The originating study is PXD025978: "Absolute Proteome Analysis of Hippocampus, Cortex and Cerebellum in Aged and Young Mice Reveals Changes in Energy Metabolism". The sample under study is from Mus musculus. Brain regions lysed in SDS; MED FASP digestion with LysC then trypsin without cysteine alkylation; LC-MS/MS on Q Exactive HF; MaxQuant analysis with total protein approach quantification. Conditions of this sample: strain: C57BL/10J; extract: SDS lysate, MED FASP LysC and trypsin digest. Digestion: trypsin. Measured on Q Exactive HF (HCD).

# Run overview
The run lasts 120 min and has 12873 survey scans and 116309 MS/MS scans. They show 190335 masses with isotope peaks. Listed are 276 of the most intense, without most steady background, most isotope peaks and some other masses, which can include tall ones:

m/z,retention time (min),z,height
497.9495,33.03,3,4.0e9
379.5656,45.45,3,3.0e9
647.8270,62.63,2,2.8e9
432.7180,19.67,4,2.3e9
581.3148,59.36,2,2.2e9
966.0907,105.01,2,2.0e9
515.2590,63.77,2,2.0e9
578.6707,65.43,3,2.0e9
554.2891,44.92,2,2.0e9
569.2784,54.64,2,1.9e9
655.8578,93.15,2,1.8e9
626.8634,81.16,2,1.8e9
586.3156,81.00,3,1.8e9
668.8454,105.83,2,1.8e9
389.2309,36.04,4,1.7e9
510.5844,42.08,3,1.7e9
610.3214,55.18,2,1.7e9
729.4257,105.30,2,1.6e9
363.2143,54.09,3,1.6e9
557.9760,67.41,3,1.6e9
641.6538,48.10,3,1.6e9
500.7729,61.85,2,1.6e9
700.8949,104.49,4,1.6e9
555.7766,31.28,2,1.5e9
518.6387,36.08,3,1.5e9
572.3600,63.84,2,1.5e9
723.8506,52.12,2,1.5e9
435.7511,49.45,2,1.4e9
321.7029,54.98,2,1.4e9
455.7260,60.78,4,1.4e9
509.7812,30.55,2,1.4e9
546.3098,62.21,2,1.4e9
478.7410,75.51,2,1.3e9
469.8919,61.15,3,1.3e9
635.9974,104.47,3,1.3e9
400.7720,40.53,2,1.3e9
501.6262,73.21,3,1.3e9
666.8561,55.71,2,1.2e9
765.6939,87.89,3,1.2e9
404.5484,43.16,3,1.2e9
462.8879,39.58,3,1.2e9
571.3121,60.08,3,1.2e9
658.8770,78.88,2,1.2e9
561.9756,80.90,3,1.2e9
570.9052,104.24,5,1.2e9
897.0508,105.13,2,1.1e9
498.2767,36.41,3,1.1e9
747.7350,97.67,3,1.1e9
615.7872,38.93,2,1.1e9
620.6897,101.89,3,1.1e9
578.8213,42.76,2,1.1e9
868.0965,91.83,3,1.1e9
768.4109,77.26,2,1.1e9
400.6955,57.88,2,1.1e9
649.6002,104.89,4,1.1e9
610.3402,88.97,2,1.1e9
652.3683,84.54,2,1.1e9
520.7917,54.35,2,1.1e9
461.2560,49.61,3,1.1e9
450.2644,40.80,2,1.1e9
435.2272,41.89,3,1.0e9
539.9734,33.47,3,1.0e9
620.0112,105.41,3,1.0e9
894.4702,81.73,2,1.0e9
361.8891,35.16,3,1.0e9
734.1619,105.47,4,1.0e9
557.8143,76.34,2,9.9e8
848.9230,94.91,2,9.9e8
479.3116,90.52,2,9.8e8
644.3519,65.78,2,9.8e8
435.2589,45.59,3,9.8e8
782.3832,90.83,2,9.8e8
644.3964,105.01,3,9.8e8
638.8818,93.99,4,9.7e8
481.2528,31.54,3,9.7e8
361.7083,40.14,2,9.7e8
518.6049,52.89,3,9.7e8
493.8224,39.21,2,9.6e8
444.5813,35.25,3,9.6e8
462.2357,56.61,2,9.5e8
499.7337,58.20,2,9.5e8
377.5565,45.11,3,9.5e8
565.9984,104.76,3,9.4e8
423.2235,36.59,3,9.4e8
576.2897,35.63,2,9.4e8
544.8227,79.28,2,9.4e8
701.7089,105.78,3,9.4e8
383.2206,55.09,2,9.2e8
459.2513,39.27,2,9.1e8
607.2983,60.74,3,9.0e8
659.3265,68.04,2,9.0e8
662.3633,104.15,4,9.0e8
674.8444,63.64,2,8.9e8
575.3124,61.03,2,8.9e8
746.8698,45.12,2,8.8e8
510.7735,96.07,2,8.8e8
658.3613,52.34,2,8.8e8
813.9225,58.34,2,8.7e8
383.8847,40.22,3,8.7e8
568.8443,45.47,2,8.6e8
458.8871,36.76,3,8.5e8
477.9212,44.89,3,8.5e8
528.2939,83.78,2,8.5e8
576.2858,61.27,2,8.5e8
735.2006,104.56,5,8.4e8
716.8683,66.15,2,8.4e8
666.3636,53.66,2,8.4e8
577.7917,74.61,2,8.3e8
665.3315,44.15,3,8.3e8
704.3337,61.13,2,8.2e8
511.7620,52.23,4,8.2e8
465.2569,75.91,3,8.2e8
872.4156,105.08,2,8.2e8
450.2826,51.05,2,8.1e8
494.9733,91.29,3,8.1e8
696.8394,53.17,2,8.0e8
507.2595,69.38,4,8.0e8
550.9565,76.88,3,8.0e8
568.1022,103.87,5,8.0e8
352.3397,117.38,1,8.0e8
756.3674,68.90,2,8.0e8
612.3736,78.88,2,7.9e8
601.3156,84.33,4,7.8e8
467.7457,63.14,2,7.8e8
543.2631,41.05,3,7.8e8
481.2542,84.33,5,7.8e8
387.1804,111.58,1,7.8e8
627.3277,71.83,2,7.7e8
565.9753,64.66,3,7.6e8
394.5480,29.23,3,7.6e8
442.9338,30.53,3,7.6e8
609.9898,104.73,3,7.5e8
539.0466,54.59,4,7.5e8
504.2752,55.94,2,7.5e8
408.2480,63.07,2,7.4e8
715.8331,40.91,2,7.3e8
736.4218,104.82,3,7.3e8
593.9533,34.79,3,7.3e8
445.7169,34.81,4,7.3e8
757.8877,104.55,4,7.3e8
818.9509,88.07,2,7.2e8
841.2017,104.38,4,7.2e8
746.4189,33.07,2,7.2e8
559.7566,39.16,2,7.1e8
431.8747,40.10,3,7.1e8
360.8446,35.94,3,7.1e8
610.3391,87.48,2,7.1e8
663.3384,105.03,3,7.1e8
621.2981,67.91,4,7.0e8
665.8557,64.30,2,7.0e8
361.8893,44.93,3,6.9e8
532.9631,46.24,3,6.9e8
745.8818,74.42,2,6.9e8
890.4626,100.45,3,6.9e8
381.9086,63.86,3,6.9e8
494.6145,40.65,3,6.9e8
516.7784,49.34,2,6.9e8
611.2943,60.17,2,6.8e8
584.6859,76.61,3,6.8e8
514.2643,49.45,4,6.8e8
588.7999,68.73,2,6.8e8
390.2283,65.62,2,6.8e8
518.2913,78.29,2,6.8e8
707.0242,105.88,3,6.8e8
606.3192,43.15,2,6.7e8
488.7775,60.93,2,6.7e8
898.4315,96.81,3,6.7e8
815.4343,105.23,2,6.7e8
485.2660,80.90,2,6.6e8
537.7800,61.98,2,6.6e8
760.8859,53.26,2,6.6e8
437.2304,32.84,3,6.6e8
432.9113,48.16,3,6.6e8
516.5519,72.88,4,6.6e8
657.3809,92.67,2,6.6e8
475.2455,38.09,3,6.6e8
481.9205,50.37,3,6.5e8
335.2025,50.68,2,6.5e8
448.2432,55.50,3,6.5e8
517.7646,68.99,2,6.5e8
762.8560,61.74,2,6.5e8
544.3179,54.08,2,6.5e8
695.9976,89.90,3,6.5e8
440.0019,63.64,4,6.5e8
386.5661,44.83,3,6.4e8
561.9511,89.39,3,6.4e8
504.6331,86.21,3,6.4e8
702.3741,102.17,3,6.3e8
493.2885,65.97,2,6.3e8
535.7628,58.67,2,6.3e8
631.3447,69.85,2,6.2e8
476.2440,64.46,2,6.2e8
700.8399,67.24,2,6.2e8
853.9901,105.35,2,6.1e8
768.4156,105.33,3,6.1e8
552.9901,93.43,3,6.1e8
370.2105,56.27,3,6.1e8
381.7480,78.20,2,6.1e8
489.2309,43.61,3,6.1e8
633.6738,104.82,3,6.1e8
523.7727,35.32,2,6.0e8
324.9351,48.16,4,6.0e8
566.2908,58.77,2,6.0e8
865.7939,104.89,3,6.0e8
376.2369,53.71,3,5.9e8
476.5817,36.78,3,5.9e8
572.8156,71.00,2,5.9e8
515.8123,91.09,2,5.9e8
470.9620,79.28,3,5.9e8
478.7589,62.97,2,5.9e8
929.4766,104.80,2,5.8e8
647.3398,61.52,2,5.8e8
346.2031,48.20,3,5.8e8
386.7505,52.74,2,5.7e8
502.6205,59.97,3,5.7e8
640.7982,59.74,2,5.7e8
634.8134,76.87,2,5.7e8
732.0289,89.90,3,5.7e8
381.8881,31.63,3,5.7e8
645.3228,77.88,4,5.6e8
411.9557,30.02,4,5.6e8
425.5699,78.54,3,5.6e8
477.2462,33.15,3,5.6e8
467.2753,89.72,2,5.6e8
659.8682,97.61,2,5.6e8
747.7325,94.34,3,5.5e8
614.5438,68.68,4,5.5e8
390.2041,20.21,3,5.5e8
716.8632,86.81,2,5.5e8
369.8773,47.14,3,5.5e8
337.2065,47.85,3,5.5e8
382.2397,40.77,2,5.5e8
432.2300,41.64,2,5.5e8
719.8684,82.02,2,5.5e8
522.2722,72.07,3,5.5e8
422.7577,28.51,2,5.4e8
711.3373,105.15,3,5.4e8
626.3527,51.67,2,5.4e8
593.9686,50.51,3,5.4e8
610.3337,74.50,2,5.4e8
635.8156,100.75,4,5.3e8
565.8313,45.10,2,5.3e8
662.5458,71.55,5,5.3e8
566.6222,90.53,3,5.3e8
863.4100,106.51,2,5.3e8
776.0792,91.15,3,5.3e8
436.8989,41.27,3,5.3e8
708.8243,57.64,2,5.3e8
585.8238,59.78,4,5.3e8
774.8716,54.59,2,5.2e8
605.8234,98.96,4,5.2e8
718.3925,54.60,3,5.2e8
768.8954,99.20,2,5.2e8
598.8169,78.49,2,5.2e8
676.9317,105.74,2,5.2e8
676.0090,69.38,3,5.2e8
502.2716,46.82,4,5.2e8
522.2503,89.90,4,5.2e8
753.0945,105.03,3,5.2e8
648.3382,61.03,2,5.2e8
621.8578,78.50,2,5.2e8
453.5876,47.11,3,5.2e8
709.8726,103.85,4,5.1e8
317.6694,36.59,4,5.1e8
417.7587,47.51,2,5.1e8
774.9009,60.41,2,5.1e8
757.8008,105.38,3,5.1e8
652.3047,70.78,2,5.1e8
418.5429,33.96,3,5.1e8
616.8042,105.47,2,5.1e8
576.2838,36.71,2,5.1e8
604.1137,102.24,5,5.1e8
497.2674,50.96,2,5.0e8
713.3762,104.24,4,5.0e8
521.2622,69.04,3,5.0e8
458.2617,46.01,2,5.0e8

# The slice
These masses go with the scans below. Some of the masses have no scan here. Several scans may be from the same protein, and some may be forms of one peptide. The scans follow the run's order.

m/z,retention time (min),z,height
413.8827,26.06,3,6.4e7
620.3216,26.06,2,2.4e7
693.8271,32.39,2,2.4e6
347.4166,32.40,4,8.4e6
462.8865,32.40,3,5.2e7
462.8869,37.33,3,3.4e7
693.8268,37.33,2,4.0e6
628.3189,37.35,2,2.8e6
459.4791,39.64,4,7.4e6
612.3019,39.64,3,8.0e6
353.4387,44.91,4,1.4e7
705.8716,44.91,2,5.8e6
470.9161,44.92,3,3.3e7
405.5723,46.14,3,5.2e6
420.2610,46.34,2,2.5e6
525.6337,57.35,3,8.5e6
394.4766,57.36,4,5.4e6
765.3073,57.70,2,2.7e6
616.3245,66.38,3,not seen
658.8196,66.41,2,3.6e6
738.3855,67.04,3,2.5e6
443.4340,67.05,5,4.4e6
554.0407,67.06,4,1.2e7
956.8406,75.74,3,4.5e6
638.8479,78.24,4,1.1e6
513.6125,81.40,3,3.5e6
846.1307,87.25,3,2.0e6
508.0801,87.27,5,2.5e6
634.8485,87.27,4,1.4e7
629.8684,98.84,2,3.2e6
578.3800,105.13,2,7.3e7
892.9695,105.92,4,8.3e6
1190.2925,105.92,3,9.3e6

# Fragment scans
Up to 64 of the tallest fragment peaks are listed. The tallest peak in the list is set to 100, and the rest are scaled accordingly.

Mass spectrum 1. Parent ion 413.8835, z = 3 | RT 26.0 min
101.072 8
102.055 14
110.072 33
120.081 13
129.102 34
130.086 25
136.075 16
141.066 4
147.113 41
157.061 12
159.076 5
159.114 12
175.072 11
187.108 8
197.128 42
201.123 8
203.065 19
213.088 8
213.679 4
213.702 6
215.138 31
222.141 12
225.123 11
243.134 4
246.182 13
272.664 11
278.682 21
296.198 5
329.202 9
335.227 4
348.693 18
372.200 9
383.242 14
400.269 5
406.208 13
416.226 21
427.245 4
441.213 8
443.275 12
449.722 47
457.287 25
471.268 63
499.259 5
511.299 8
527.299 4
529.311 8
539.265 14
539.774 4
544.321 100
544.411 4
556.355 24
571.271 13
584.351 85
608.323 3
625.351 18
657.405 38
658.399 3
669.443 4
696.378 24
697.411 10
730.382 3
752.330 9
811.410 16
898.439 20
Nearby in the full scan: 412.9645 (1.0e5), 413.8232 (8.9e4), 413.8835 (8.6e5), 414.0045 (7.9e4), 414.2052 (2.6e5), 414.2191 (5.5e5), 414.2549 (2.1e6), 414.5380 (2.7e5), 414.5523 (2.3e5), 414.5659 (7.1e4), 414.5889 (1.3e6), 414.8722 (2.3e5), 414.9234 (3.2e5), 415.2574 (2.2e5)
Leading candidate: ELVSDANQHVK
Certainty: high
Lower-ranked matches: n/a
Assignments: imm(Q) at 101.072, a1 at 102.055, imm(H) at 110.072, y1-H2O at 129.102, y1-NH3 at 130.086, y1 at 147.113, a2 at 215.138, b2-H2O at 225.123, b2 at 243.134, y2 at 246.182, y6(2+) at 348.693, y3 at 383.242, y7(2+) at 406.208, y8-NH3(2+) at 441.213, y8(2+) at 449.722, y9(2+) at 499.259, y4 at 511.299, y5-NH3 at 608.323, y5 at 625.351, y6 at 696.378, y7 at 811.410, y8 at 898.439
Apparently also in the isolation window: GRGTVLLSGPRK (3+, m/z 414.25): b4 at 372.200, y3 at 400.269, y4 at 457.287, b5 at 471.268, y5 at 544.321, b6 at 584.351, y6 at 657.405

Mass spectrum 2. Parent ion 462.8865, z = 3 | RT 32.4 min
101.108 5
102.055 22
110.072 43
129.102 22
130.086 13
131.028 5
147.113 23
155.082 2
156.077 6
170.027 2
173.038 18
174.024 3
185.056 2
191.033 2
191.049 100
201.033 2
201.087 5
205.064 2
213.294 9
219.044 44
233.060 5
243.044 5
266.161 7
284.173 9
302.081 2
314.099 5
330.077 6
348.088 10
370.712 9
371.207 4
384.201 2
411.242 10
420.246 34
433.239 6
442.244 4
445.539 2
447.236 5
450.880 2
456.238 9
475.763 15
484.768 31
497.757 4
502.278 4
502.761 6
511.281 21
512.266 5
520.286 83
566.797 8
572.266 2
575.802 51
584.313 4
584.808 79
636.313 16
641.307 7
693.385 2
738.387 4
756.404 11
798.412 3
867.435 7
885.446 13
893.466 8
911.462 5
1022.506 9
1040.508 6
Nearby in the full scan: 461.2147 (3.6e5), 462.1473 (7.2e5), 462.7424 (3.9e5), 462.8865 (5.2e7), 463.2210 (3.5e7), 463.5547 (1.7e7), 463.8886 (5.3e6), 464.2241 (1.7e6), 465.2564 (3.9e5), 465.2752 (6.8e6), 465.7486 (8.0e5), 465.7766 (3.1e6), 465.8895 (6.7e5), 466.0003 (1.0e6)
Leading candidate: DCEAEVRAAASHK
Certainty: high
Lower-ranked matches: n/a
Assignments: imm(K) at 101.108, imm(E) at 102.055, imm(H) at 110.072, y1-H2O at 129.102, y1-NH3 at 130.086, y1 at 147.113, a2 at 191.049, b2-H2O at 201.033, EA internal at 201.087, CE-CO internal at 205.064, b2 at 219.044, CE internal at 233.060, y2-H2O at 266.161, y2 at 284.173, b3-H2O at 330.077, b3 at 348.088, y7(2+) at 370.712, y3 at 371.207, y8-H2O(2+) at 411.242, y8(2+) at 420.246, y4 at 442.244, y9-H2O(2+) at 475.763, y9(2+) at 484.768, y10-H2O(2+) at 511.281, y10(2+) at 520.286, y11-H2O(2+) at 575.802, y6 at 584.313, y11(2+) at 584.808, y12(2+) at 636.313

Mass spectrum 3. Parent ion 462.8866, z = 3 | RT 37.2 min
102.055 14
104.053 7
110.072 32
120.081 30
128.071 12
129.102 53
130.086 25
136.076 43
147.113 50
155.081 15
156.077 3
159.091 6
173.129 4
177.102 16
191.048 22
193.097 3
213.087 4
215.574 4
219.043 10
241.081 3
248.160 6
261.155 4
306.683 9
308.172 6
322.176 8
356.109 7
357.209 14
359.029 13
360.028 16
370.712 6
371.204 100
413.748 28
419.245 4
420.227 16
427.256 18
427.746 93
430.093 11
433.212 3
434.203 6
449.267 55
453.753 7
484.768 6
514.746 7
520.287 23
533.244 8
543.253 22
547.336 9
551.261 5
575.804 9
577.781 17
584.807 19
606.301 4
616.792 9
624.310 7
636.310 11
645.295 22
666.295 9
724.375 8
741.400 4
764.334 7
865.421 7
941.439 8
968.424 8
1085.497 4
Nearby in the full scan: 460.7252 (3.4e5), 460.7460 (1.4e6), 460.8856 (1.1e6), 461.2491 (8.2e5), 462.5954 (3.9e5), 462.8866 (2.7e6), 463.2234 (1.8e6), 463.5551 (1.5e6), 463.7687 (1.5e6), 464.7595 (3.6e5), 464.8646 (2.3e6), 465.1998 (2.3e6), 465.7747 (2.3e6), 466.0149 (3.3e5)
Same precursor as scan 2, but 5 min later. Shared peaks include scan 2's b2, y1, y3, y7(2+), y9(2+), y10(2+), y11(2+) and y12(2+).
Leading candidate: DCEAEVRAAASHK
Certainty: high
Lower-ranked matches: n/a
Assignments: imm(E) at 102.055, imm(H) at 110.072, y1-H2O at 129.102, y1-NH3 at 130.086, y1 at 147.113, y3-H2O(2+) at 177.102, a2 at 191.048, b2 at 219.043, y7(2+) at 370.712, y3 at 371.204, y9(2+) at 484.768, y10(2+) at 520.287, y11-H2O(2+) at 575.804, y11(2+) at 584.807, y12(2+) at 636.310

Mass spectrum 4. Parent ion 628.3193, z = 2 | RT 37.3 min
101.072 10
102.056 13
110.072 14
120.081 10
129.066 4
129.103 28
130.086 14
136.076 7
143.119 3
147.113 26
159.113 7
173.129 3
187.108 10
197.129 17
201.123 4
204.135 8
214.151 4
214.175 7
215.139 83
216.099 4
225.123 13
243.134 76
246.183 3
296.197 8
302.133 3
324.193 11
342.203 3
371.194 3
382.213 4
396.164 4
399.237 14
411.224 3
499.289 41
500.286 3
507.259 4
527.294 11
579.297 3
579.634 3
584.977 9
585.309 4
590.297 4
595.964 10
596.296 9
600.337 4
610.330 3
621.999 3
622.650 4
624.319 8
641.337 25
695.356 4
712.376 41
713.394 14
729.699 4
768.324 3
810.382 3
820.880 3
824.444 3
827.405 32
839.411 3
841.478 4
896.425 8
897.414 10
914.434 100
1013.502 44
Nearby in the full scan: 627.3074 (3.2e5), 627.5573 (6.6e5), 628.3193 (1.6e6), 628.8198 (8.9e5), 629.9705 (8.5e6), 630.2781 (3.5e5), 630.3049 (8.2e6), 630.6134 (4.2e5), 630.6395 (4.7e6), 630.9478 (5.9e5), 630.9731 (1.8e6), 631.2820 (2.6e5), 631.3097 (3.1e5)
Relative to scan 1, the neutral mass is about 16.00 Da heavier. Recurring here: that scan's b2, y1 and y2. Moved by the same mass: that scan's y3 to 399.237, y4 to 527.294, y5 to 641.337, y6 to 712.376, y7 to 827.405.
Leading candidate: ELVSDANQH[Oxidation]VK
Certainty: fairly high
Lower-ranked matches: n/a
Assignments: imm(Q) at 101.072, a1 at 102.056, imm(H) at 110.072, y1-H2O at 129.103, y1-NH3 at 130.086, y1 at 147.113, VS-CO internal at 159.113, VS internal at 187.108, a2 at 215.139, b2-H2O at 225.123, b2 at 243.134, y2 at 246.183, VSD internal at 302.133, b3-H2O at 324.193, b3 at 342.203, y3-NH3 at 382.213, NQH[Oxidation] internal at 396.164, y3 at 399.237, b4-H2O at 411.224, y9(2+) at 507.259, y4 at 527.294, y5-NH3 at 624.319, y5 at 641.337, y6-NH3 at 695.356, y6 at 712.376, y7-NH3 at 810.382, y7 at 827.405, y8-H2O at 896.425, y8-NH3 at 897.414, y8 at 914.434, y9 at 1013.502

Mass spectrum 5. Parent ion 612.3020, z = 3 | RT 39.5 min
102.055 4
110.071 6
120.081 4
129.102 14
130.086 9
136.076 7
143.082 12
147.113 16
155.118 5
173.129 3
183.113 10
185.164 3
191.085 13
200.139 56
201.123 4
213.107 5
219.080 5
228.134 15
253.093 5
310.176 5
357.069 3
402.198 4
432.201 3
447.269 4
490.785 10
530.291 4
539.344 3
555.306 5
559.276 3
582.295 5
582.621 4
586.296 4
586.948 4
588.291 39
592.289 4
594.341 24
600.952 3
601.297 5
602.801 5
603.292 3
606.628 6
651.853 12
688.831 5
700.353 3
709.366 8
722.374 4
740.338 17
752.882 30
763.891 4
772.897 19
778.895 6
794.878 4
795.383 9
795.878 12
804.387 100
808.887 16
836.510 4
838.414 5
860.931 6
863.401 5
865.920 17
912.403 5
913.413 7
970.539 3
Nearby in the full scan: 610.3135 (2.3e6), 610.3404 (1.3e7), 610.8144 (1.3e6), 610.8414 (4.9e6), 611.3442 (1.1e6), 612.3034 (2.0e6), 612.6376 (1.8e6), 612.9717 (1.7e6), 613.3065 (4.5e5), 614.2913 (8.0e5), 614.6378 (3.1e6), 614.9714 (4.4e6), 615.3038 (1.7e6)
Leading candidate: NLCSDDTPMVRRAAASK
Certainty: fairly high
Lower-ranked matches: n/a
Assignments: y1-H2O at 129.102, y1-NH3 at 130.086, AA internal at 143.082, y1 at 147.113, a2 at 200.139, b2 at 228.134, y11(2+) at 594.341, prec-NH3(3+) at 606.628, y12(2+) at 651.853, y13-H2O(2+) at 700.353, y13(2+) at 709.366, y14(2+) at 752.882, y15-H2O(2+) at 795.383, y15-NH3(2+) at 795.878, y15(2+) at 804.387, y16(2+) at 860.931

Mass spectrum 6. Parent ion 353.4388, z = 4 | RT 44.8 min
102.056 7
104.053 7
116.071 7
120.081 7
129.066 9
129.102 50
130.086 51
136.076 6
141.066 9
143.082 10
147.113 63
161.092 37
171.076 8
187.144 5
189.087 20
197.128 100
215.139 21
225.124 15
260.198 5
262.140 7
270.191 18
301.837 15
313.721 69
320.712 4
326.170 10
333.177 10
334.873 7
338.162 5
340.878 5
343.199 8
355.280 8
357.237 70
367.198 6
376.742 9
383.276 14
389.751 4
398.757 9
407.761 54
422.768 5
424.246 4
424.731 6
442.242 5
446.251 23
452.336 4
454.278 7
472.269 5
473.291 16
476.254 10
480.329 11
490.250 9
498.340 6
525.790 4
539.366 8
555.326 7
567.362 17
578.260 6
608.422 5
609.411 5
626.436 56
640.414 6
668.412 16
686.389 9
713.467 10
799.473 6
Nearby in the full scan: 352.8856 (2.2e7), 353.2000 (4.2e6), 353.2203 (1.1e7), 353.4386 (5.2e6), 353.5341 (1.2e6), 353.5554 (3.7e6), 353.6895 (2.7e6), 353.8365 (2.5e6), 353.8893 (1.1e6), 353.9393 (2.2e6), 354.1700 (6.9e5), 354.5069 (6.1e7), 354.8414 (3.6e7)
Leading candidate: SWRVRYMVADK
Certainty: high
Lower-ranked matches: n/a
Assignments: imm(M) at 104.053, y1-H2O at 129.102, y1-NH3 at 130.086, imm(Y) at 136.076, y1 at 147.113, y2 at 262.140, y3 at 333.177, b5(2+) at 343.199, b6(2+) at 424.731, b7(2+) at 490.250

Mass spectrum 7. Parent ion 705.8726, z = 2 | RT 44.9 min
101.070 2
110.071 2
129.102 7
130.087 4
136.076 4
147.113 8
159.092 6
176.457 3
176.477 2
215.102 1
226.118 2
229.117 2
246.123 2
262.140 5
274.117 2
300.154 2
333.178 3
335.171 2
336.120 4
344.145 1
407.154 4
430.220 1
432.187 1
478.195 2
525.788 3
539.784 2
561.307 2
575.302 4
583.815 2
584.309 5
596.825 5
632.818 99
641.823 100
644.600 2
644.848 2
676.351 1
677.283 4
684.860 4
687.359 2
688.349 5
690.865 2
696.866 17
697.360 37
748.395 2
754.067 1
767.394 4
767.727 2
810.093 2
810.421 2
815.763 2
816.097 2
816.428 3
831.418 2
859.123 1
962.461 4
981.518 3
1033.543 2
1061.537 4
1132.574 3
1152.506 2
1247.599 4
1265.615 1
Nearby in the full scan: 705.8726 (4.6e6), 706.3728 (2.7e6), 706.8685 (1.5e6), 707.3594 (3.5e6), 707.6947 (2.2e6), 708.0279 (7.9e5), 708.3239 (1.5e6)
Same neutral mass as scan 6, in a different charge state and at about the same time. Recurring here: scan 6's y1, y2 and y3.
Leading candidate: SWRVRYMVADK
Certainty: high
Lower-ranked matches: n/a
Assignments: y1-H2O at 129.102, y1-NH3 at 130.087, imm(Y) at 136.076, y1 at 147.113, imm(W) at 159.092, a2 at 246.123, y2 at 262.140, b2 at 274.117, y3 at 333.178, b3 at 430.220, b8(2+) at 539.784, b9(2+) at 575.302, b10(2+) at 632.818, prec-H2O(2+) at 696.866, prec-NH3(2+) at 697.360, b6-NH3 at 831.418, b7-NH3 at 962.461, y8 at 981.518, b8-NH3 at 1061.537, b9-NH3 at 1132.574, b10-NH3 at 1247.599

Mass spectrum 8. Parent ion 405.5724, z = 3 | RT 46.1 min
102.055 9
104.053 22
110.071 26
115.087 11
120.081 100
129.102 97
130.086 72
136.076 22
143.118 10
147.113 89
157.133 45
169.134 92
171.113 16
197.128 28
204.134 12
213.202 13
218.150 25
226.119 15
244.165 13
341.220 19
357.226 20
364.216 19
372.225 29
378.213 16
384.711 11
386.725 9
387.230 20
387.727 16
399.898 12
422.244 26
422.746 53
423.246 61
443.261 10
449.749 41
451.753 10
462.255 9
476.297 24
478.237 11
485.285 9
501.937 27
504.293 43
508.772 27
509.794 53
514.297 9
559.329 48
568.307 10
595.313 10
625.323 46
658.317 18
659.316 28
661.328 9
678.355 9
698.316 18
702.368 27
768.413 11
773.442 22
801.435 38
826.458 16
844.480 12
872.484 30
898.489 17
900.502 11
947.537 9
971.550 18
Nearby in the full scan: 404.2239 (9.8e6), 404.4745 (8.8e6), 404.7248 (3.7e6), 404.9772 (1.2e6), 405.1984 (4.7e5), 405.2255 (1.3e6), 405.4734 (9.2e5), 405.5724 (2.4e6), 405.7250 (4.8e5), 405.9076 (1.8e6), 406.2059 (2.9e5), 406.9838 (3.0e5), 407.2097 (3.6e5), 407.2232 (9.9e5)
Leading candidate: PVANVRFNVAK
Certainty: high
Lower-ranked matches: n/a
Assignments: imm(F) at 120.081, y1-H2O at 129.102, y1-NH3 at 130.086, y1 at 147.113, a2 at 169.134, b2 at 197.128, y2 at 218.150, prec-NH3(3+) at 399.898, b8(2+) at 449.749, y9(2+) at 509.794, y10(2+) at 559.329, b8 at 898.489, y8 at 947.537

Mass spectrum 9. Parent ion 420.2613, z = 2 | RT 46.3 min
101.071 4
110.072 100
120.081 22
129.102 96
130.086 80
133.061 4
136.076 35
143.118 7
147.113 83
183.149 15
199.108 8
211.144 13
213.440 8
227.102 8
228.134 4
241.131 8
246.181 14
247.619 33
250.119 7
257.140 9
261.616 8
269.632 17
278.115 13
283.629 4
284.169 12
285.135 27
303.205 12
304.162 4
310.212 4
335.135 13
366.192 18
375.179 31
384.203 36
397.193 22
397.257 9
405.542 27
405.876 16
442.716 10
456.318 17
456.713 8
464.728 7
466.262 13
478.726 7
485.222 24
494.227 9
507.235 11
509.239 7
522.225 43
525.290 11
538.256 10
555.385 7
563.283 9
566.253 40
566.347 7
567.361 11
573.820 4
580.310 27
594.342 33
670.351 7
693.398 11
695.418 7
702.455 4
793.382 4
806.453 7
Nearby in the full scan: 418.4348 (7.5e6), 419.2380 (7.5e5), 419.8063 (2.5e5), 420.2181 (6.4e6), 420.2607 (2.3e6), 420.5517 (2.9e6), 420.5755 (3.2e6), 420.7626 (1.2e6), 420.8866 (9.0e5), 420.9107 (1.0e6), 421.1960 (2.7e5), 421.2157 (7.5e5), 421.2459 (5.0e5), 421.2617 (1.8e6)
Leading candidate: HFVPLVK
Certainty: high
Lower-ranked matches: n/a
Assignments: imm(H) at 110.072, imm(F) at 120.081, y1-H2O at 129.102, y1-NH3 at 130.086, y1 at 147.113, b4(2+) at 241.131, y2 at 246.181, a2 at 257.140, b2 at 285.135, VPL internal at 310.212, b3-H2O at 366.192, b3 at 384.203, y4 at 456.318, y5 at 555.385, a5 at 566.347, b5 at 594.342, y6 at 702.455

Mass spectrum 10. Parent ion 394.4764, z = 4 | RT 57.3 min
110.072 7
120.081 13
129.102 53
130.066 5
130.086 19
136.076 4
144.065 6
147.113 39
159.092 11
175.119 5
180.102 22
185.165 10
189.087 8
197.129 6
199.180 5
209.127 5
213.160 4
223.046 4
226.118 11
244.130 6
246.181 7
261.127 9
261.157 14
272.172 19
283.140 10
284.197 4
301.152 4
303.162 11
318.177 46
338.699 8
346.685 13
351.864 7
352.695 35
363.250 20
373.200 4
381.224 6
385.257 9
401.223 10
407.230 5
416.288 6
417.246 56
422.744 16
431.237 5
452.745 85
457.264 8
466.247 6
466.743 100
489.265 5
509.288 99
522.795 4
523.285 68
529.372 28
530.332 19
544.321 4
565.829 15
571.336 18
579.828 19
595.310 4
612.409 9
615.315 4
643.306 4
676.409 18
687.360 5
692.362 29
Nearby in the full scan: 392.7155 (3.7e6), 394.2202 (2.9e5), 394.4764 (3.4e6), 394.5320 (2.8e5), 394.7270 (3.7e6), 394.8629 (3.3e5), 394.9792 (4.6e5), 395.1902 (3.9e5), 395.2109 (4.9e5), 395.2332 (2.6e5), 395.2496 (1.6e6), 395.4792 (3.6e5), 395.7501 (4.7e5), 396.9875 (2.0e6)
Leading candidate: RYERVPMILVGNK
Certainty: high
Lower-ranked matches: n/a
Assignments: y1-H2O at 129.102, y1-NH3 at 130.086, imm(Y) at 136.076, y1 at 147.113, LV-CO internal at 185.165, VP internal at 197.129, y4(2+) at 209.127, LV internal at 213.160, y2-NH3 at 244.130, y2 at 261.157, y3-NH3 at 301.152, b4(2+) at 303.162, y3 at 318.177, b5(2+) at 352.695, b6(2+) at 401.223, y4 at 417.246, b7(2+) at 466.743, b8(2+) at 523.285, y5 at 530.332, b9(2+) at 579.828, b5-NH3 at 687.360
Apparently also in the isolation window: LM[Oxidation]LAVVK (2+, m/z 395.25): y2 at 246.181, b2 at 261.127, y4 at 416.288, y5 at 529.372, b5 at 544.321, y6 at 676.409

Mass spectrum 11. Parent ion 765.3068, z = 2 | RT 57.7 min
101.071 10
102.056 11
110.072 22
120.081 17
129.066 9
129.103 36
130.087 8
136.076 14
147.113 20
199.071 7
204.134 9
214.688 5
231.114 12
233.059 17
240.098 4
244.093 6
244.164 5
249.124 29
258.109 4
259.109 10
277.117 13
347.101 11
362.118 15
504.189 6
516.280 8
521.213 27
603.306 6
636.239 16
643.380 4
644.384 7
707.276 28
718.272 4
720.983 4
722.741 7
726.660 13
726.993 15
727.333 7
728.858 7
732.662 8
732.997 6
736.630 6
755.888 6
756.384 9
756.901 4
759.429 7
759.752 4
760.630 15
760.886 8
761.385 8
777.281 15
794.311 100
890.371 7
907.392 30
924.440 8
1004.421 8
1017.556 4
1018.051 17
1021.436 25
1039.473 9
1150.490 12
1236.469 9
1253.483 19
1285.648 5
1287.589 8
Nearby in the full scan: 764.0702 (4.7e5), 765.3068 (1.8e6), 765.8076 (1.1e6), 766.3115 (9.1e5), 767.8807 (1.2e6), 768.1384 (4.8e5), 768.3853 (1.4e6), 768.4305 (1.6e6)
Leading candidate: EFCENLSADCREN
Certainty: high
Lower-ranked matches: n/a
Assignments: a1 at 102.056, imm(F) at 120.081, CE internal at 233.059, y2-H2O at 244.093, a2 at 249.124, b2-H2O at 259.109, b2 at 277.117, CEN internal at 347.101, b3-H2O at 362.118, y4-NH3 at 504.189, y4 at 521.213, y5 at 636.239, y6 at 707.276, y7-NH3 at 777.281, y7 at 794.311, y8-NH3 at 890.371, y8 at 907.392, y9 at 1021.436, y11-NH3 at 1236.469, y11 at 1253.483

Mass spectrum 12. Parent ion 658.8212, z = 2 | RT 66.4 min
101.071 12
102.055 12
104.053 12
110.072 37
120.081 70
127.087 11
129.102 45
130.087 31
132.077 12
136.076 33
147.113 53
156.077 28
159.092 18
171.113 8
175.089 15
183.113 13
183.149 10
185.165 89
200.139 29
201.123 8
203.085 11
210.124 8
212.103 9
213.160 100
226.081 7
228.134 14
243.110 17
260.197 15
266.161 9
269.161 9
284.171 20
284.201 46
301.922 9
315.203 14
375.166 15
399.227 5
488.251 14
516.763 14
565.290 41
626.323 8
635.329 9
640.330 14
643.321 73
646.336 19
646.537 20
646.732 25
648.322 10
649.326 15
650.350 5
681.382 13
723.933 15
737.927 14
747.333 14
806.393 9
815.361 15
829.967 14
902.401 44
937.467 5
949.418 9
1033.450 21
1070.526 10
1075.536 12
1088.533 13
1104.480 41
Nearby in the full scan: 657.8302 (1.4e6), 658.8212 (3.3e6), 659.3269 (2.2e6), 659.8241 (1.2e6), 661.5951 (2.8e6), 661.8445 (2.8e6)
Leading candidate: VLAMSGDPNYLH
Certainty: high
Lower-ranked matches: n/a
Assignments: imm(M) at 104.053, imm(H) at 110.072, imm(Y) at 136.076, y1 at 156.077, a2 at 185.165, b2 at 213.160, y2 at 269.161, PNY internal at 375.166, PNYL internal at 488.251, y5 at 643.321, y8 at 902.401, y9 at 1033.450, y10 at 1104.480

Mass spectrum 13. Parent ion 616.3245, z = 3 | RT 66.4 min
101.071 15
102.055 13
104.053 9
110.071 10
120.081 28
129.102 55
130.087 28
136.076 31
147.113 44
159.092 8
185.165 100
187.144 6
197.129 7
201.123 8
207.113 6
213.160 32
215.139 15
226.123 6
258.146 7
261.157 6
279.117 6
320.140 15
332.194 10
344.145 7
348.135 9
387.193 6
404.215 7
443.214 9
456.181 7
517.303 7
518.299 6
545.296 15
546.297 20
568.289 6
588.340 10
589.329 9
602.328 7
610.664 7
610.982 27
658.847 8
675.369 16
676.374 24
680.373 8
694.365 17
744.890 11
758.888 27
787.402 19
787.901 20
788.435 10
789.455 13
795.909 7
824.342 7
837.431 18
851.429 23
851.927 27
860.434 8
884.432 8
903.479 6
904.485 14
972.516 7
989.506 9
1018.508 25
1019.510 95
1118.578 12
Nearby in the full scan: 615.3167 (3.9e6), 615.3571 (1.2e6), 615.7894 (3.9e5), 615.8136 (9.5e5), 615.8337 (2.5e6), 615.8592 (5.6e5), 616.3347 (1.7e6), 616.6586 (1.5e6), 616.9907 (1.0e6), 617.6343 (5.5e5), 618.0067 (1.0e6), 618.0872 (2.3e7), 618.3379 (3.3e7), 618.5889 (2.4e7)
Leading candidate: unassigned
A peptide near this m/z would explain some peaks: LVDDLSALQEK (2+, m/z 615.83): y1 at 147.113, b2 at 213.160, y3 at 404.215, b4 at 443.214, y6 at 675.369, y8 at 903.479, y9 at 1018.508

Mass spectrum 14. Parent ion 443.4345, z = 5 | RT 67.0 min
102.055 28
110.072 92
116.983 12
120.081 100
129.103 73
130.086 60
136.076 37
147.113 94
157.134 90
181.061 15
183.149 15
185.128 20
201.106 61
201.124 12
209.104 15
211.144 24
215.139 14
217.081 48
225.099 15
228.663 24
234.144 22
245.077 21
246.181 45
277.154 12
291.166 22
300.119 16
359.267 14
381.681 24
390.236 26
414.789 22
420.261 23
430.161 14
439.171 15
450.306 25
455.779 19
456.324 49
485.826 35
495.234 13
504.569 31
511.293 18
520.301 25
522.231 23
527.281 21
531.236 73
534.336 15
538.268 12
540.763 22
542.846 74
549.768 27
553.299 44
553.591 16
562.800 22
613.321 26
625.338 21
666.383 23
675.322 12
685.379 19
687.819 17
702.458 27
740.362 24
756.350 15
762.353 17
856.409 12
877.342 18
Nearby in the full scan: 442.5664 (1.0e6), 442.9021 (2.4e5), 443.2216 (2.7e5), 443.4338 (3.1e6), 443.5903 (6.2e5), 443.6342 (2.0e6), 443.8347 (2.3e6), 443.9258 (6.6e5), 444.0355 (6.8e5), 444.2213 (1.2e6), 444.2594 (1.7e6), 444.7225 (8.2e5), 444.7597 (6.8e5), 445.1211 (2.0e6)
Against scan 9, this peptide measures about 1373.63 Da heavier. The peaks in common include that scan's y1, y2, y4 and y6.
Leading candidate: AISHEHSPSDLEAHFVPLVK
Certainty: high
Lower-ranked matches: n/a
Assignments: imm(E) at 102.055, imm(H) at 110.072, imm(F) at 120.081, y1-H2O at 129.103, y1-NH3 at 130.086, y1 at 147.113, a2 at 157.134, PL-CO internal at 183.149, b2 at 185.128, IS internal at 201.124, AH internal at 209.104, PL internal at 211.144, SH internal at 225.099, y4(2+) at 228.663, y2 at 246.181, PSD internal at 300.119, y3 at 359.267, b7(2+) at 381.681, y7(2+) at 420.261, y8(2+) at 455.779, y4 at 456.324, b14(3+) at 504.569, y9-H2O(2+) at 511.293, y9(2+) at 520.301, b10-H2O(2+) at 522.231, b10(2+) at 531.236, b5 at 538.268, b15(3+) at 553.591, b6 at 675.322, b13(2+) at 687.819, y6 at 702.458, b14(2+) at 756.350, b7 at 762.353

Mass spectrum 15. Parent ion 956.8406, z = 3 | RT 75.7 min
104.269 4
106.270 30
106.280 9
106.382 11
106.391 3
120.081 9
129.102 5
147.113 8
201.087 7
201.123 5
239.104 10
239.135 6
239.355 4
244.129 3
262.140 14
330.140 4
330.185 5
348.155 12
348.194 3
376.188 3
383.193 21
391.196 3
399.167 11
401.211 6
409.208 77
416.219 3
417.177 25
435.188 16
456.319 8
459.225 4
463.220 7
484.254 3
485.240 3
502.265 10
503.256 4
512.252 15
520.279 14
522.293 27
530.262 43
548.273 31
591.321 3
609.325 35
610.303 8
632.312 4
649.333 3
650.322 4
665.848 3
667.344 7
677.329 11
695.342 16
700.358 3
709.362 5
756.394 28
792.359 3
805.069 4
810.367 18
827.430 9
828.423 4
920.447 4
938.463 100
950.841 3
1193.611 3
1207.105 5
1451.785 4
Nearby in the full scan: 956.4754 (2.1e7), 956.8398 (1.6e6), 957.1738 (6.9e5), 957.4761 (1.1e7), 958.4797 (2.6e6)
Compared with scan 14, this peptide measures about 655.36 Da heavier. Shared peaks include that scan's y1 and y4. Moved by the same mass, divided by the ion's charge: scan 14's b7(2+) to 709.362 (b13(2+) here).
Leading candidate: AVESLRAISHEHSPSDLEAHFVPLVK
Certainty: low
Lower-ranked matches: n/a
Assignments: imm(F) at 120.081, y1-H2O at 129.102, y1 at 147.113, y4 at 456.319, b12(2+) at 665.848, b13-H2O(2+) at 700.358, b13(2+) at 709.362, prec-H2O(3+) at 950.841, b22(2+) at 1207.105, y13 at 1451.785

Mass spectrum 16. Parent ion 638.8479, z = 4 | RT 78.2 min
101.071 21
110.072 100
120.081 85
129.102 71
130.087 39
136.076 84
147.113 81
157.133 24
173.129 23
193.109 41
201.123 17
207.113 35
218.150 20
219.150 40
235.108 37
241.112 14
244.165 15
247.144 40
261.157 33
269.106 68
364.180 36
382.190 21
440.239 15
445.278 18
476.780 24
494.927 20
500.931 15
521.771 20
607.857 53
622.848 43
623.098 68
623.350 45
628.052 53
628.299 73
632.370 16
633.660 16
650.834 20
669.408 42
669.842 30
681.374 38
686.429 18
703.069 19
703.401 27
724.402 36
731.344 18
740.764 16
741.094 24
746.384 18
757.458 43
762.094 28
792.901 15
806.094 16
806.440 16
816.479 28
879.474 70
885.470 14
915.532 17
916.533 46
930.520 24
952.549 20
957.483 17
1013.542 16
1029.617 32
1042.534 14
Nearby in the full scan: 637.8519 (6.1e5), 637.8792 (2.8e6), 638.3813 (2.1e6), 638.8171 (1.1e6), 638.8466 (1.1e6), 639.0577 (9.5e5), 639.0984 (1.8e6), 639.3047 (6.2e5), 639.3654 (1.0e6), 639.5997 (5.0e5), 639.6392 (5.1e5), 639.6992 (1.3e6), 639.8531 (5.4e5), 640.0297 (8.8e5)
Leading candidate: HMLPTVLRM[Oxidation]AGDPVANVRFNVAK
Certainty: low
Lower-ranked matches: n/a
Assignments: imm(H) at 110.072, imm(F) at 120.081, y1-H2O at 129.102, y1-NH3 at 130.087, y1 at 147.113, y2-NH3 at 201.123, y2 at 218.150, a2 at 241.112, b2 at 269.106, b3-H2O at 364.180, b3 at 382.190, y11(2+) at 607.857, prec-CH4SO(4+) at 622.848, prec-CH4SO(4+) 13C at 623.098, prec-CH4SO(4+) 13C2 at 623.350, b12(2+) at 669.842, y20(3+) at 724.402, y21(3+) at 762.094, y7-NH3 at 816.479, b8-H2O at 930.520
Apparently also in the isolation window: GRQLTIFNTQAQIAIGGK (3+, m/z 639.36): y3 at 261.157, y5 at 445.278, b6 at 669.408, y8 at 757.458

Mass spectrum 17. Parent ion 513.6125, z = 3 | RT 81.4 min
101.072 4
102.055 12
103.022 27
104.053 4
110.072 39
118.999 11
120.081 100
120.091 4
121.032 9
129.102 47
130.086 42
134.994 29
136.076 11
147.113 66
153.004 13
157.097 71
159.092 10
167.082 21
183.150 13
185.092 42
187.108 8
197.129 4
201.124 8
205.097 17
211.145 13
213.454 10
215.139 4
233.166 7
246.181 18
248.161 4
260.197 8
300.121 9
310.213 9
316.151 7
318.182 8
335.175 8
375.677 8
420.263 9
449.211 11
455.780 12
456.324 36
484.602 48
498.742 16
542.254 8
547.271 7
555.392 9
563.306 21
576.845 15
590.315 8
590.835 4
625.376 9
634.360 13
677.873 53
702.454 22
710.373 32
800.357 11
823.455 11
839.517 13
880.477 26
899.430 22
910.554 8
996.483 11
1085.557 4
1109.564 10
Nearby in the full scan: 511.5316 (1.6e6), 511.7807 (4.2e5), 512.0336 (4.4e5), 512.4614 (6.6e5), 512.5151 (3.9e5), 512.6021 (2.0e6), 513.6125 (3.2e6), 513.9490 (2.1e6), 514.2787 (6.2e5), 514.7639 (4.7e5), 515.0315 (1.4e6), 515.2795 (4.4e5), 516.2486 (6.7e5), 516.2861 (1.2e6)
Relative to scan 14, the neutral mass is about 674.32 Da lighter. Shared peaks include that scan's y1, y2, y4, y6, y7(2+) and y8(2+).
Leading candidate: SPSDLEAHFVPLVK
Certainty: high
Lower-ranked matches: n/a
Assignments: imm(E) at 102.055, imm(H) at 110.072, imm(F) at 120.081, y1-H2O at 129.102, y1-NH3 at 130.086, y1 at 147.113, a2 at 157.097, b2-H2O at 167.082, PL-CO internal at 183.150, b2 at 185.092, VP internal at 197.129, PL internal at 211.145, y2 at 246.181, PSD internal at 300.121, VPL internal at 310.213, SDL internal at 316.151, y7(2+) at 420.263, y8(2+) at 455.780, y4 at 456.324, y13(3+) at 484.602, b10(2+) at 542.254, y5 at 555.392, y10(2+) at 576.845, y11(2+) at 634.360, y12(2+) at 677.873, y6 at 702.454, y7 at 839.517, y8 at 910.554

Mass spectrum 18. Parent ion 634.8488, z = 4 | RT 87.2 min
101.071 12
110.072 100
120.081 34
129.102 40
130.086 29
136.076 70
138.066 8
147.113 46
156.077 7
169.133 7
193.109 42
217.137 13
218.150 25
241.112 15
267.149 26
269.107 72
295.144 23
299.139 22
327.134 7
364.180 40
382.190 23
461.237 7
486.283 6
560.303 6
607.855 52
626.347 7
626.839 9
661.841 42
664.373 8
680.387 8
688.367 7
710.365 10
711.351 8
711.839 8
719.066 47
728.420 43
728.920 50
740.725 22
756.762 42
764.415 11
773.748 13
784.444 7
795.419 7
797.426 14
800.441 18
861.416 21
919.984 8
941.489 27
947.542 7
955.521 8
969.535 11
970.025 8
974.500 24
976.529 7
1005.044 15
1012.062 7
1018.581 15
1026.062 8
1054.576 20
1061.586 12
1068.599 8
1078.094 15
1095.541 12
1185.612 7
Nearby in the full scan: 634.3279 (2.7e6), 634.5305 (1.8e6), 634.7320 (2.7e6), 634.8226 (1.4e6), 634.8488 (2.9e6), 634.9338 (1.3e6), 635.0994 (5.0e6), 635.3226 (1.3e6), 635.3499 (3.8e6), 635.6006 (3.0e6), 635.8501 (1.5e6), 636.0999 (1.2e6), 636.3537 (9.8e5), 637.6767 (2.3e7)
Relative to scan 8, the neutral mass is about 1321.67 Da heavier. The peaks in common include that scan's y1, y2 and y8.
Leading candidate: HMLPTVLRMAGDPVANVRFNVAK
Certainty: fairly high
Lower-ranked matches: n/a
Assignments: imm(H) at 110.072, imm(F) at 120.081, y1-H2O at 129.102, y1-NH3 at 130.086, y1 at 147.113, y2 at 218.150, a2 at 241.112, b2 at 269.107, b3-H2O at 364.180, b3 at 382.190, b4-H2O at 461.237, y11(2+) at 607.855, b12(2+) at 661.841, b13(2+) at 710.365, y20(3+) at 719.066, b20(3+) at 740.725, y21(3+) at 756.762, b21(3+) at 773.748, b15(2+) at 795.419, b22(3+) at 797.426, y22(3+) at 800.441, y8 at 947.542, y9 at 1018.581, b9-H2O at 1061.586, y20(2+) at 1078.094

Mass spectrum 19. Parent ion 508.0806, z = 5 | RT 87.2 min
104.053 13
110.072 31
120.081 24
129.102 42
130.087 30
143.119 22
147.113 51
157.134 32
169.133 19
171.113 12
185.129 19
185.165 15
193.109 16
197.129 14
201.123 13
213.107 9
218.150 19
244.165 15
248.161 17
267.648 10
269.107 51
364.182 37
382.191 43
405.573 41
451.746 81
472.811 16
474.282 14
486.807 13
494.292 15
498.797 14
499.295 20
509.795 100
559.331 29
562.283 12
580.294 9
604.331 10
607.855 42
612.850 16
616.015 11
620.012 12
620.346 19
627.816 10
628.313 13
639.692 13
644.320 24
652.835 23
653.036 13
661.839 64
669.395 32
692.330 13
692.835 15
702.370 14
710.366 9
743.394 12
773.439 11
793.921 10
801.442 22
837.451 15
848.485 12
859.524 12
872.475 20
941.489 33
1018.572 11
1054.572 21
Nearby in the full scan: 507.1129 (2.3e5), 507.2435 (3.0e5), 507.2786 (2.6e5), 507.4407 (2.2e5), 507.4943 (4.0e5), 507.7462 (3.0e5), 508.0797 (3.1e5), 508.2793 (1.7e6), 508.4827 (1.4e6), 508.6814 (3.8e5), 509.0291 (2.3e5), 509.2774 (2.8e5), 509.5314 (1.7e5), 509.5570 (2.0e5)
Same neutral mass as scan 18, at another charge and at about the same time. Recurring here: scan 18's b2, b3, b12(2+), b13(2+), y1, y2, y9 and y11(2+).
Leading candidate: HMLPTVLRMAGDPVANVRFNVAK
Certainty: high
Lower-ranked matches: n/a
Assignments: imm(M) at 104.053, imm(H) at 110.072, imm(F) at 120.081, y1-H2O at 129.102, y1-NH3 at 130.087, VA-CO internal at 143.119, y1 at 147.113, PV-CO internal at 169.133, VA internal at 171.113, PV internal at 197.129, y2-NH3 at 201.123, y2 at 218.150, b2 at 269.107, b3-H2O at 364.182, b3 at 382.191, y11(3+) at 405.573, y8(2+) at 474.282, y9(2+) at 509.795, y10(2+) at 559.331, b5-H2O at 562.283, b5 at 580.294, b11(2+) at 604.331, y11(2+) at 607.855, y17(3+) at 620.012, y17(3+) 13C at 620.346, b12-H2O(2+) at 652.835, y18(3+) at 653.036, b12(2+) at 661.839, b13(2+) at 710.366, y9 at 1018.572

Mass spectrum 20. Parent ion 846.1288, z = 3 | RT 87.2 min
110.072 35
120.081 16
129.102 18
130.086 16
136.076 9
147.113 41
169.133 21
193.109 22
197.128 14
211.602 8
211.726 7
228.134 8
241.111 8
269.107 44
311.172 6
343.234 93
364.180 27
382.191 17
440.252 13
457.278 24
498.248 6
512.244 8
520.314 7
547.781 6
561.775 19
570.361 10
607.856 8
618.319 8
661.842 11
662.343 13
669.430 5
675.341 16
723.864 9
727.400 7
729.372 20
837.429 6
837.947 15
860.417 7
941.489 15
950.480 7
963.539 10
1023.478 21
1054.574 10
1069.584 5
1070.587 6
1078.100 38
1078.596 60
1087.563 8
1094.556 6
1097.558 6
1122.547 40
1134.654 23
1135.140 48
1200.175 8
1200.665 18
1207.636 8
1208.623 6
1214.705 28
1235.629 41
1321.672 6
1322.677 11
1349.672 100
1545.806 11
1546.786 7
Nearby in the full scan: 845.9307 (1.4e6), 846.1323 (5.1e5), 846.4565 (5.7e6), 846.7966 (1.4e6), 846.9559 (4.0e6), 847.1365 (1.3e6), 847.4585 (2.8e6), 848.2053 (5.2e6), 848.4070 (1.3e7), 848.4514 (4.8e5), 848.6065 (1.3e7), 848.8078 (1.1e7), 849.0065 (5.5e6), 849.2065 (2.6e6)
Same neutral mass as scan 18, in a different charge state and at about the same time. Recurring here: scan 18's b2, b3, b12(2+), y1, y11(2+) and y20(2+).
Leading candidate: HMLPTVLRMAGDPVANVRFNVAK
Certainty: fairly high
Lower-ranked matches: n/a
Assignments: imm(H) at 110.072, imm(F) at 120.081, y1-H2O at 129.102, y1-NH3 at 130.086, y1 at 147.113, a2 at 241.111, b2 at 269.107, b3-H2O at 364.180, b3 at 382.191, y11(2+) at 607.856, b12(2+) at 661.842, b12(2+) 13C at 662.343, y20-NH3(2+) at 1069.584, y20(2+) at 1078.100, y20(2+) 13C at 1078.596, y21(2+) at 1134.654, y22(2+) at 1200.175, b11 at 1207.636, y11 at 1214.705, b12 at 1322.677
Apparently also in the isolation window: MGVGRLDMYVLNPVK (2+, m/z 846.45): y3 at 343.234, y4 at 457.278, y5 at 570.361, y6 at 669.430, b7 at 729.372, b8 at 860.417, y8 at 963.539, b9 at 1023.478, b10 at 1122.547, b11 at 1235.629, b12 at 1349.672, b14 at 1545.806

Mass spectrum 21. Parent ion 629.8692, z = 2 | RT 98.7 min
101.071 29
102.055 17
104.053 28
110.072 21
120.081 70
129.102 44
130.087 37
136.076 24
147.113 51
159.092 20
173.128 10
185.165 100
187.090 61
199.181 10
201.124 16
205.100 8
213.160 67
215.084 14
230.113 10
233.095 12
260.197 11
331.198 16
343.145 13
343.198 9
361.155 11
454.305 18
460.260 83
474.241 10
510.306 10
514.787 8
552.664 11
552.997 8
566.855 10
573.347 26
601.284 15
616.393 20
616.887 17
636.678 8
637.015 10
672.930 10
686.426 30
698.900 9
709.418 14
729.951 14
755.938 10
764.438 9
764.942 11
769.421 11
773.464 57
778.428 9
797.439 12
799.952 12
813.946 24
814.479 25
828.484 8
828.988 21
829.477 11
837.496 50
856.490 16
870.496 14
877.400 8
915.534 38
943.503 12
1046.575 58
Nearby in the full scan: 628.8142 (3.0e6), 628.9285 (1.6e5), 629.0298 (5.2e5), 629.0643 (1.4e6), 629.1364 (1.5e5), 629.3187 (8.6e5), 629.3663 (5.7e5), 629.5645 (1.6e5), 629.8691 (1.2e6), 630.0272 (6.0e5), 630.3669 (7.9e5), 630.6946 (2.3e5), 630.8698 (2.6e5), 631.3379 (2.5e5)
Leading candidate: VIMTQILPCIK
Certainty: high
Lower-ranked matches: n/a
Assignments: imm(Q) at 101.071, imm(M) at 104.053, y1-H2O at 129.102, y1-NH3 at 130.087, y1 at 147.113, a2 at 185.165, b2 at 213.160, y2 at 260.197, MTQ-H2O internal at 343.145, TQI internal at 343.198, MTQ internal at 361.155, y4 at 460.260, IMTQ internal at 474.241, y9-H2O(2+) at 514.787, y5 at 573.347, y6 at 686.426, y7 at 814.479, y8 at 915.534, y9 at 1046.575

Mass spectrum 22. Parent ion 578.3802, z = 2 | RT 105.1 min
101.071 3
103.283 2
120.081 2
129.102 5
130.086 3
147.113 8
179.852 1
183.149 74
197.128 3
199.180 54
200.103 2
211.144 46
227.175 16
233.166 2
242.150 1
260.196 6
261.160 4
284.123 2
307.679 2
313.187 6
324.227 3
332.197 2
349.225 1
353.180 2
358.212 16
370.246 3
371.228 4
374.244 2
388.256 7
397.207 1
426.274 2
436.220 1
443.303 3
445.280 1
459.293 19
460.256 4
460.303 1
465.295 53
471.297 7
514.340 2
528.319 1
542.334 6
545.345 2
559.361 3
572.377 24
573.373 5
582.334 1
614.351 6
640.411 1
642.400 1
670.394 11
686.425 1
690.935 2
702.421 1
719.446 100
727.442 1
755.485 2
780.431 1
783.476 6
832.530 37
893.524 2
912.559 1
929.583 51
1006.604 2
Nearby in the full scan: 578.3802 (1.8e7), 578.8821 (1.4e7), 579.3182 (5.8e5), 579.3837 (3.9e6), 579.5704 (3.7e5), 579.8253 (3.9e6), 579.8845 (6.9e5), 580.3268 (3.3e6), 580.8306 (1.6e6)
Leading candidate: LLPLFLAQLK
Certainty: high
Lower-ranked matches: n/a
Assignments: imm(Q) at 101.071, imm(F) at 120.081, y1-H2O at 129.102, y1-NH3 at 130.086, y1 at 147.113, LP-CO internal at 183.149, a2 at 199.180, AQ internal at 200.103, LP internal at 211.144, b2 at 227.175, LF-CO internal at 233.166, QL internal at 242.150, y2 at 260.196, LF internal at 261.160, LAQ internal at 313.187, b3 at 324.227, FLA internal at 332.197, PLF internal at 358.212, y3-H2O at 370.246, y3-NH3 at 371.228, LFL internal at 374.244, y3 at 388.256, LAQL internal at 426.274, LFLA internal at 445.280, y4 at 459.293, FLAQ internal at 460.256, y8(2+) at 465.295, LPLF internal at 471.297, PLFLA internal at 542.334, y5 at 572.377, PLFLAQ internal at 670.394, y6-NH3 at 702.421, y6 at 719.446, y7 at 832.530, y8-NH3 at 912.559, y8 at 929.583

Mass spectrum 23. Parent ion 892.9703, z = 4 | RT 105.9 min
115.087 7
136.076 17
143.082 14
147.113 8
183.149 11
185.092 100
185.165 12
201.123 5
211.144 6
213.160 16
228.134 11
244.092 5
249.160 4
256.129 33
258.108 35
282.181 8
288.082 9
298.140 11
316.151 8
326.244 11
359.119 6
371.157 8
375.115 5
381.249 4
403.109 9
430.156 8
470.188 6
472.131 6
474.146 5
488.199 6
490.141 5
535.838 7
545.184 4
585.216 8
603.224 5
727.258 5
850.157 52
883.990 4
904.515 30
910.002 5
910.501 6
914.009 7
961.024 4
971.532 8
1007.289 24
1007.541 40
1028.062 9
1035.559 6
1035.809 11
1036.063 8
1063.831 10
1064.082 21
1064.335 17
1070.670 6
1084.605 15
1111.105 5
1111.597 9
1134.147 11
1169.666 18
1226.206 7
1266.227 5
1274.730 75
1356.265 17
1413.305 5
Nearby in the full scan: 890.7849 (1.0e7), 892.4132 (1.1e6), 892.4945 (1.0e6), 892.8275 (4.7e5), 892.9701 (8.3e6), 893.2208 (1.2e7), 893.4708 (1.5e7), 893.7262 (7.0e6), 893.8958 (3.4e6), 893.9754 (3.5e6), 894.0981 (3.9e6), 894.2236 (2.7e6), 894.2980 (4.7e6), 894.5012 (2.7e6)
Leading candidate: [Acetyl]-AAADGDDSLYPIAVLIDELRNEDVQLRLNSIK
Certainty: fairly high
Lower-ranked matches: n/a
Assignments: AA-CO internal at 115.087, imm(Y) at 136.076, AA internal at 143.082, y1 at 147.113, PI-CO internal at 183.149, b2 at 185.092, VL-CO internal at 185.165, SL internal at 201.123, PI internal at 211.144, VL internal at 213.160, a3 at 228.134, NE internal at 244.092, b3 at 256.129, AAD internal at 258.108, PIA internal at 282.181, DGD internal at 288.082, DSL-H2O internal at 298.140, DSL internal at 316.151, VLI internal at 326.244, NED internal at 359.119, b4 at 371.157, GDDS internal at 375.115, PIAV internal at 381.249, DGDD internal at 403.109, y9(2+) at 535.838, b8-H2O at 727.258, y22(3+) at 850.157, y23(3+) at 904.515, y15(2+) at 914.009, y16(2+) at 971.532, y17(2+) at 1028.062, y9 at 1070.670, y18(2+) at 1084.605, y19(2+) at 1134.147, y20(2+) at 1169.666, y21(2+) at 1226.206, y22-NH3(2+) at 1266.227, y22(2+) at 1274.730, y23(2+) at 1356.265

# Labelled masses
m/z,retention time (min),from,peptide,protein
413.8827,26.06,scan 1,ELVSDANQHVK,Ppp2r1a
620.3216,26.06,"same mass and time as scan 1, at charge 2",ELVSDANQHVK,Ppp2r1a
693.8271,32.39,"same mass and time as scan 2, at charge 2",DCEAEVRAAASHK,Ppp2r1a
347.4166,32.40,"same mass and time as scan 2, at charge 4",DCEAEVRAAASHK,Ppp2r1a
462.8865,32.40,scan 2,DCEAEVRAAASHK,Ppp2r1a
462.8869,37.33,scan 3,DCEAEVRAAASHK,Ppp2r1a
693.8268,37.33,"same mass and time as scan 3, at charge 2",DCEAEVRAAASHK,Ppp2r1a
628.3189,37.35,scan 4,ELVSDANQH[Oxidation]VK,Ppp2r1a
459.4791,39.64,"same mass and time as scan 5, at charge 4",NLCSDDTPMVRRAAASK,Ppp2r1a
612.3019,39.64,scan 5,NLCSDDTPMVRRAAASK,Ppp2r1a
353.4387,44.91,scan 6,SWRVRYMVADK,Ppp2r1a (or a close relative)
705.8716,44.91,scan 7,SWRVRYMVADK,Ppp2r1a (or a close relative)
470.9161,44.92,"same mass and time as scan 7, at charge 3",SWRVRYMVADK,Ppp2r1a (or a close relative)
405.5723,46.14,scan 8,PVANVRFNVAK,Ppp2r1a
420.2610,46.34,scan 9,HFVPLVK,Ppp2r1a (or a close relative)
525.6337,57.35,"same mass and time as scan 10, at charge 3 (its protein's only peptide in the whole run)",RYERVPMILVGNK,Rap2b (rests on one peptide)
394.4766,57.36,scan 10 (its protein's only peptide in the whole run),RYERVPMILVGNK,Rap2b (rests on one peptide)
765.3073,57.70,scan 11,EFCENLSADCREN,Ppp2r1a
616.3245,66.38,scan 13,unknown,-
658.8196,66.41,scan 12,VLAMSGDPNYLH,Ppp2r1a
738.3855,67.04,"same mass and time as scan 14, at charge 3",AISHEHSPSDLEAHFVPLVK,Ppp2r1a
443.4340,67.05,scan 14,AISHEHSPSDLEAHFVPLVK,Ppp2r1a
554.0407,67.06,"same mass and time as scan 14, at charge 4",AISHEHSPSDLEAHFVPLVK,Ppp2r1a
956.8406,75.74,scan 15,AVESLRAISHEHSPSDLEAHFVPLVK (uncertain),"Ppp2r1a, if the peptide is right"
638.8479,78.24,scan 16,HMLPTVLRM[Oxidation]AGDPVANVRFNVAK (uncertain),"Ppp2r1a, if the peptide is right"
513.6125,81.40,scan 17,SPSDLEAHFVPLVK,Ppp2r1a
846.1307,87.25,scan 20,HMLPTVLRMAGDPVANVRFNVAK,Ppp2r1a
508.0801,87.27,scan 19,HMLPTVLRMAGDPVANVRFNVAK,Ppp2r1a
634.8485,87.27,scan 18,HMLPTVLRMAGDPVANVRFNVAK,Ppp2r1a
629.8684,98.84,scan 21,VIMTQILPCIK,Ppp2r1a
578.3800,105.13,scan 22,LLPLFLAQLK,Ppp2r1a (or a close relative)
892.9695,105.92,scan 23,[Acetyl]-AAADGDDSLYPIAVLIDELRNEDVQLRLNSIK,Ppp2r1a
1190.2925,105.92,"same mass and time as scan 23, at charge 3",[Acetyl]-AAADGDDSLYPIAVLIDELRNEDVQLRLNSIK,Ppp2r1a

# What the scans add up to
- Scans 1, 2, 3, 4, 5, 6, 7, 8, 9, 11, 12, 14, 17, 18, 19, 20, 21, 22 and 23: 14 peptides of Serine/threonine-protein phosphatase 2A 65 kDa regulatory subunit A alpha isoform (Ppp2r1a, Q76MZ3). These scans cover residues 2-33, 114-133, 172-188, 256-266, 293-305, 308-342, 365-374, 486-497 and 520-542 of its 589 residues. 3 of the peptides could also come from a close relative. Scans 15 and 16 may belong here too.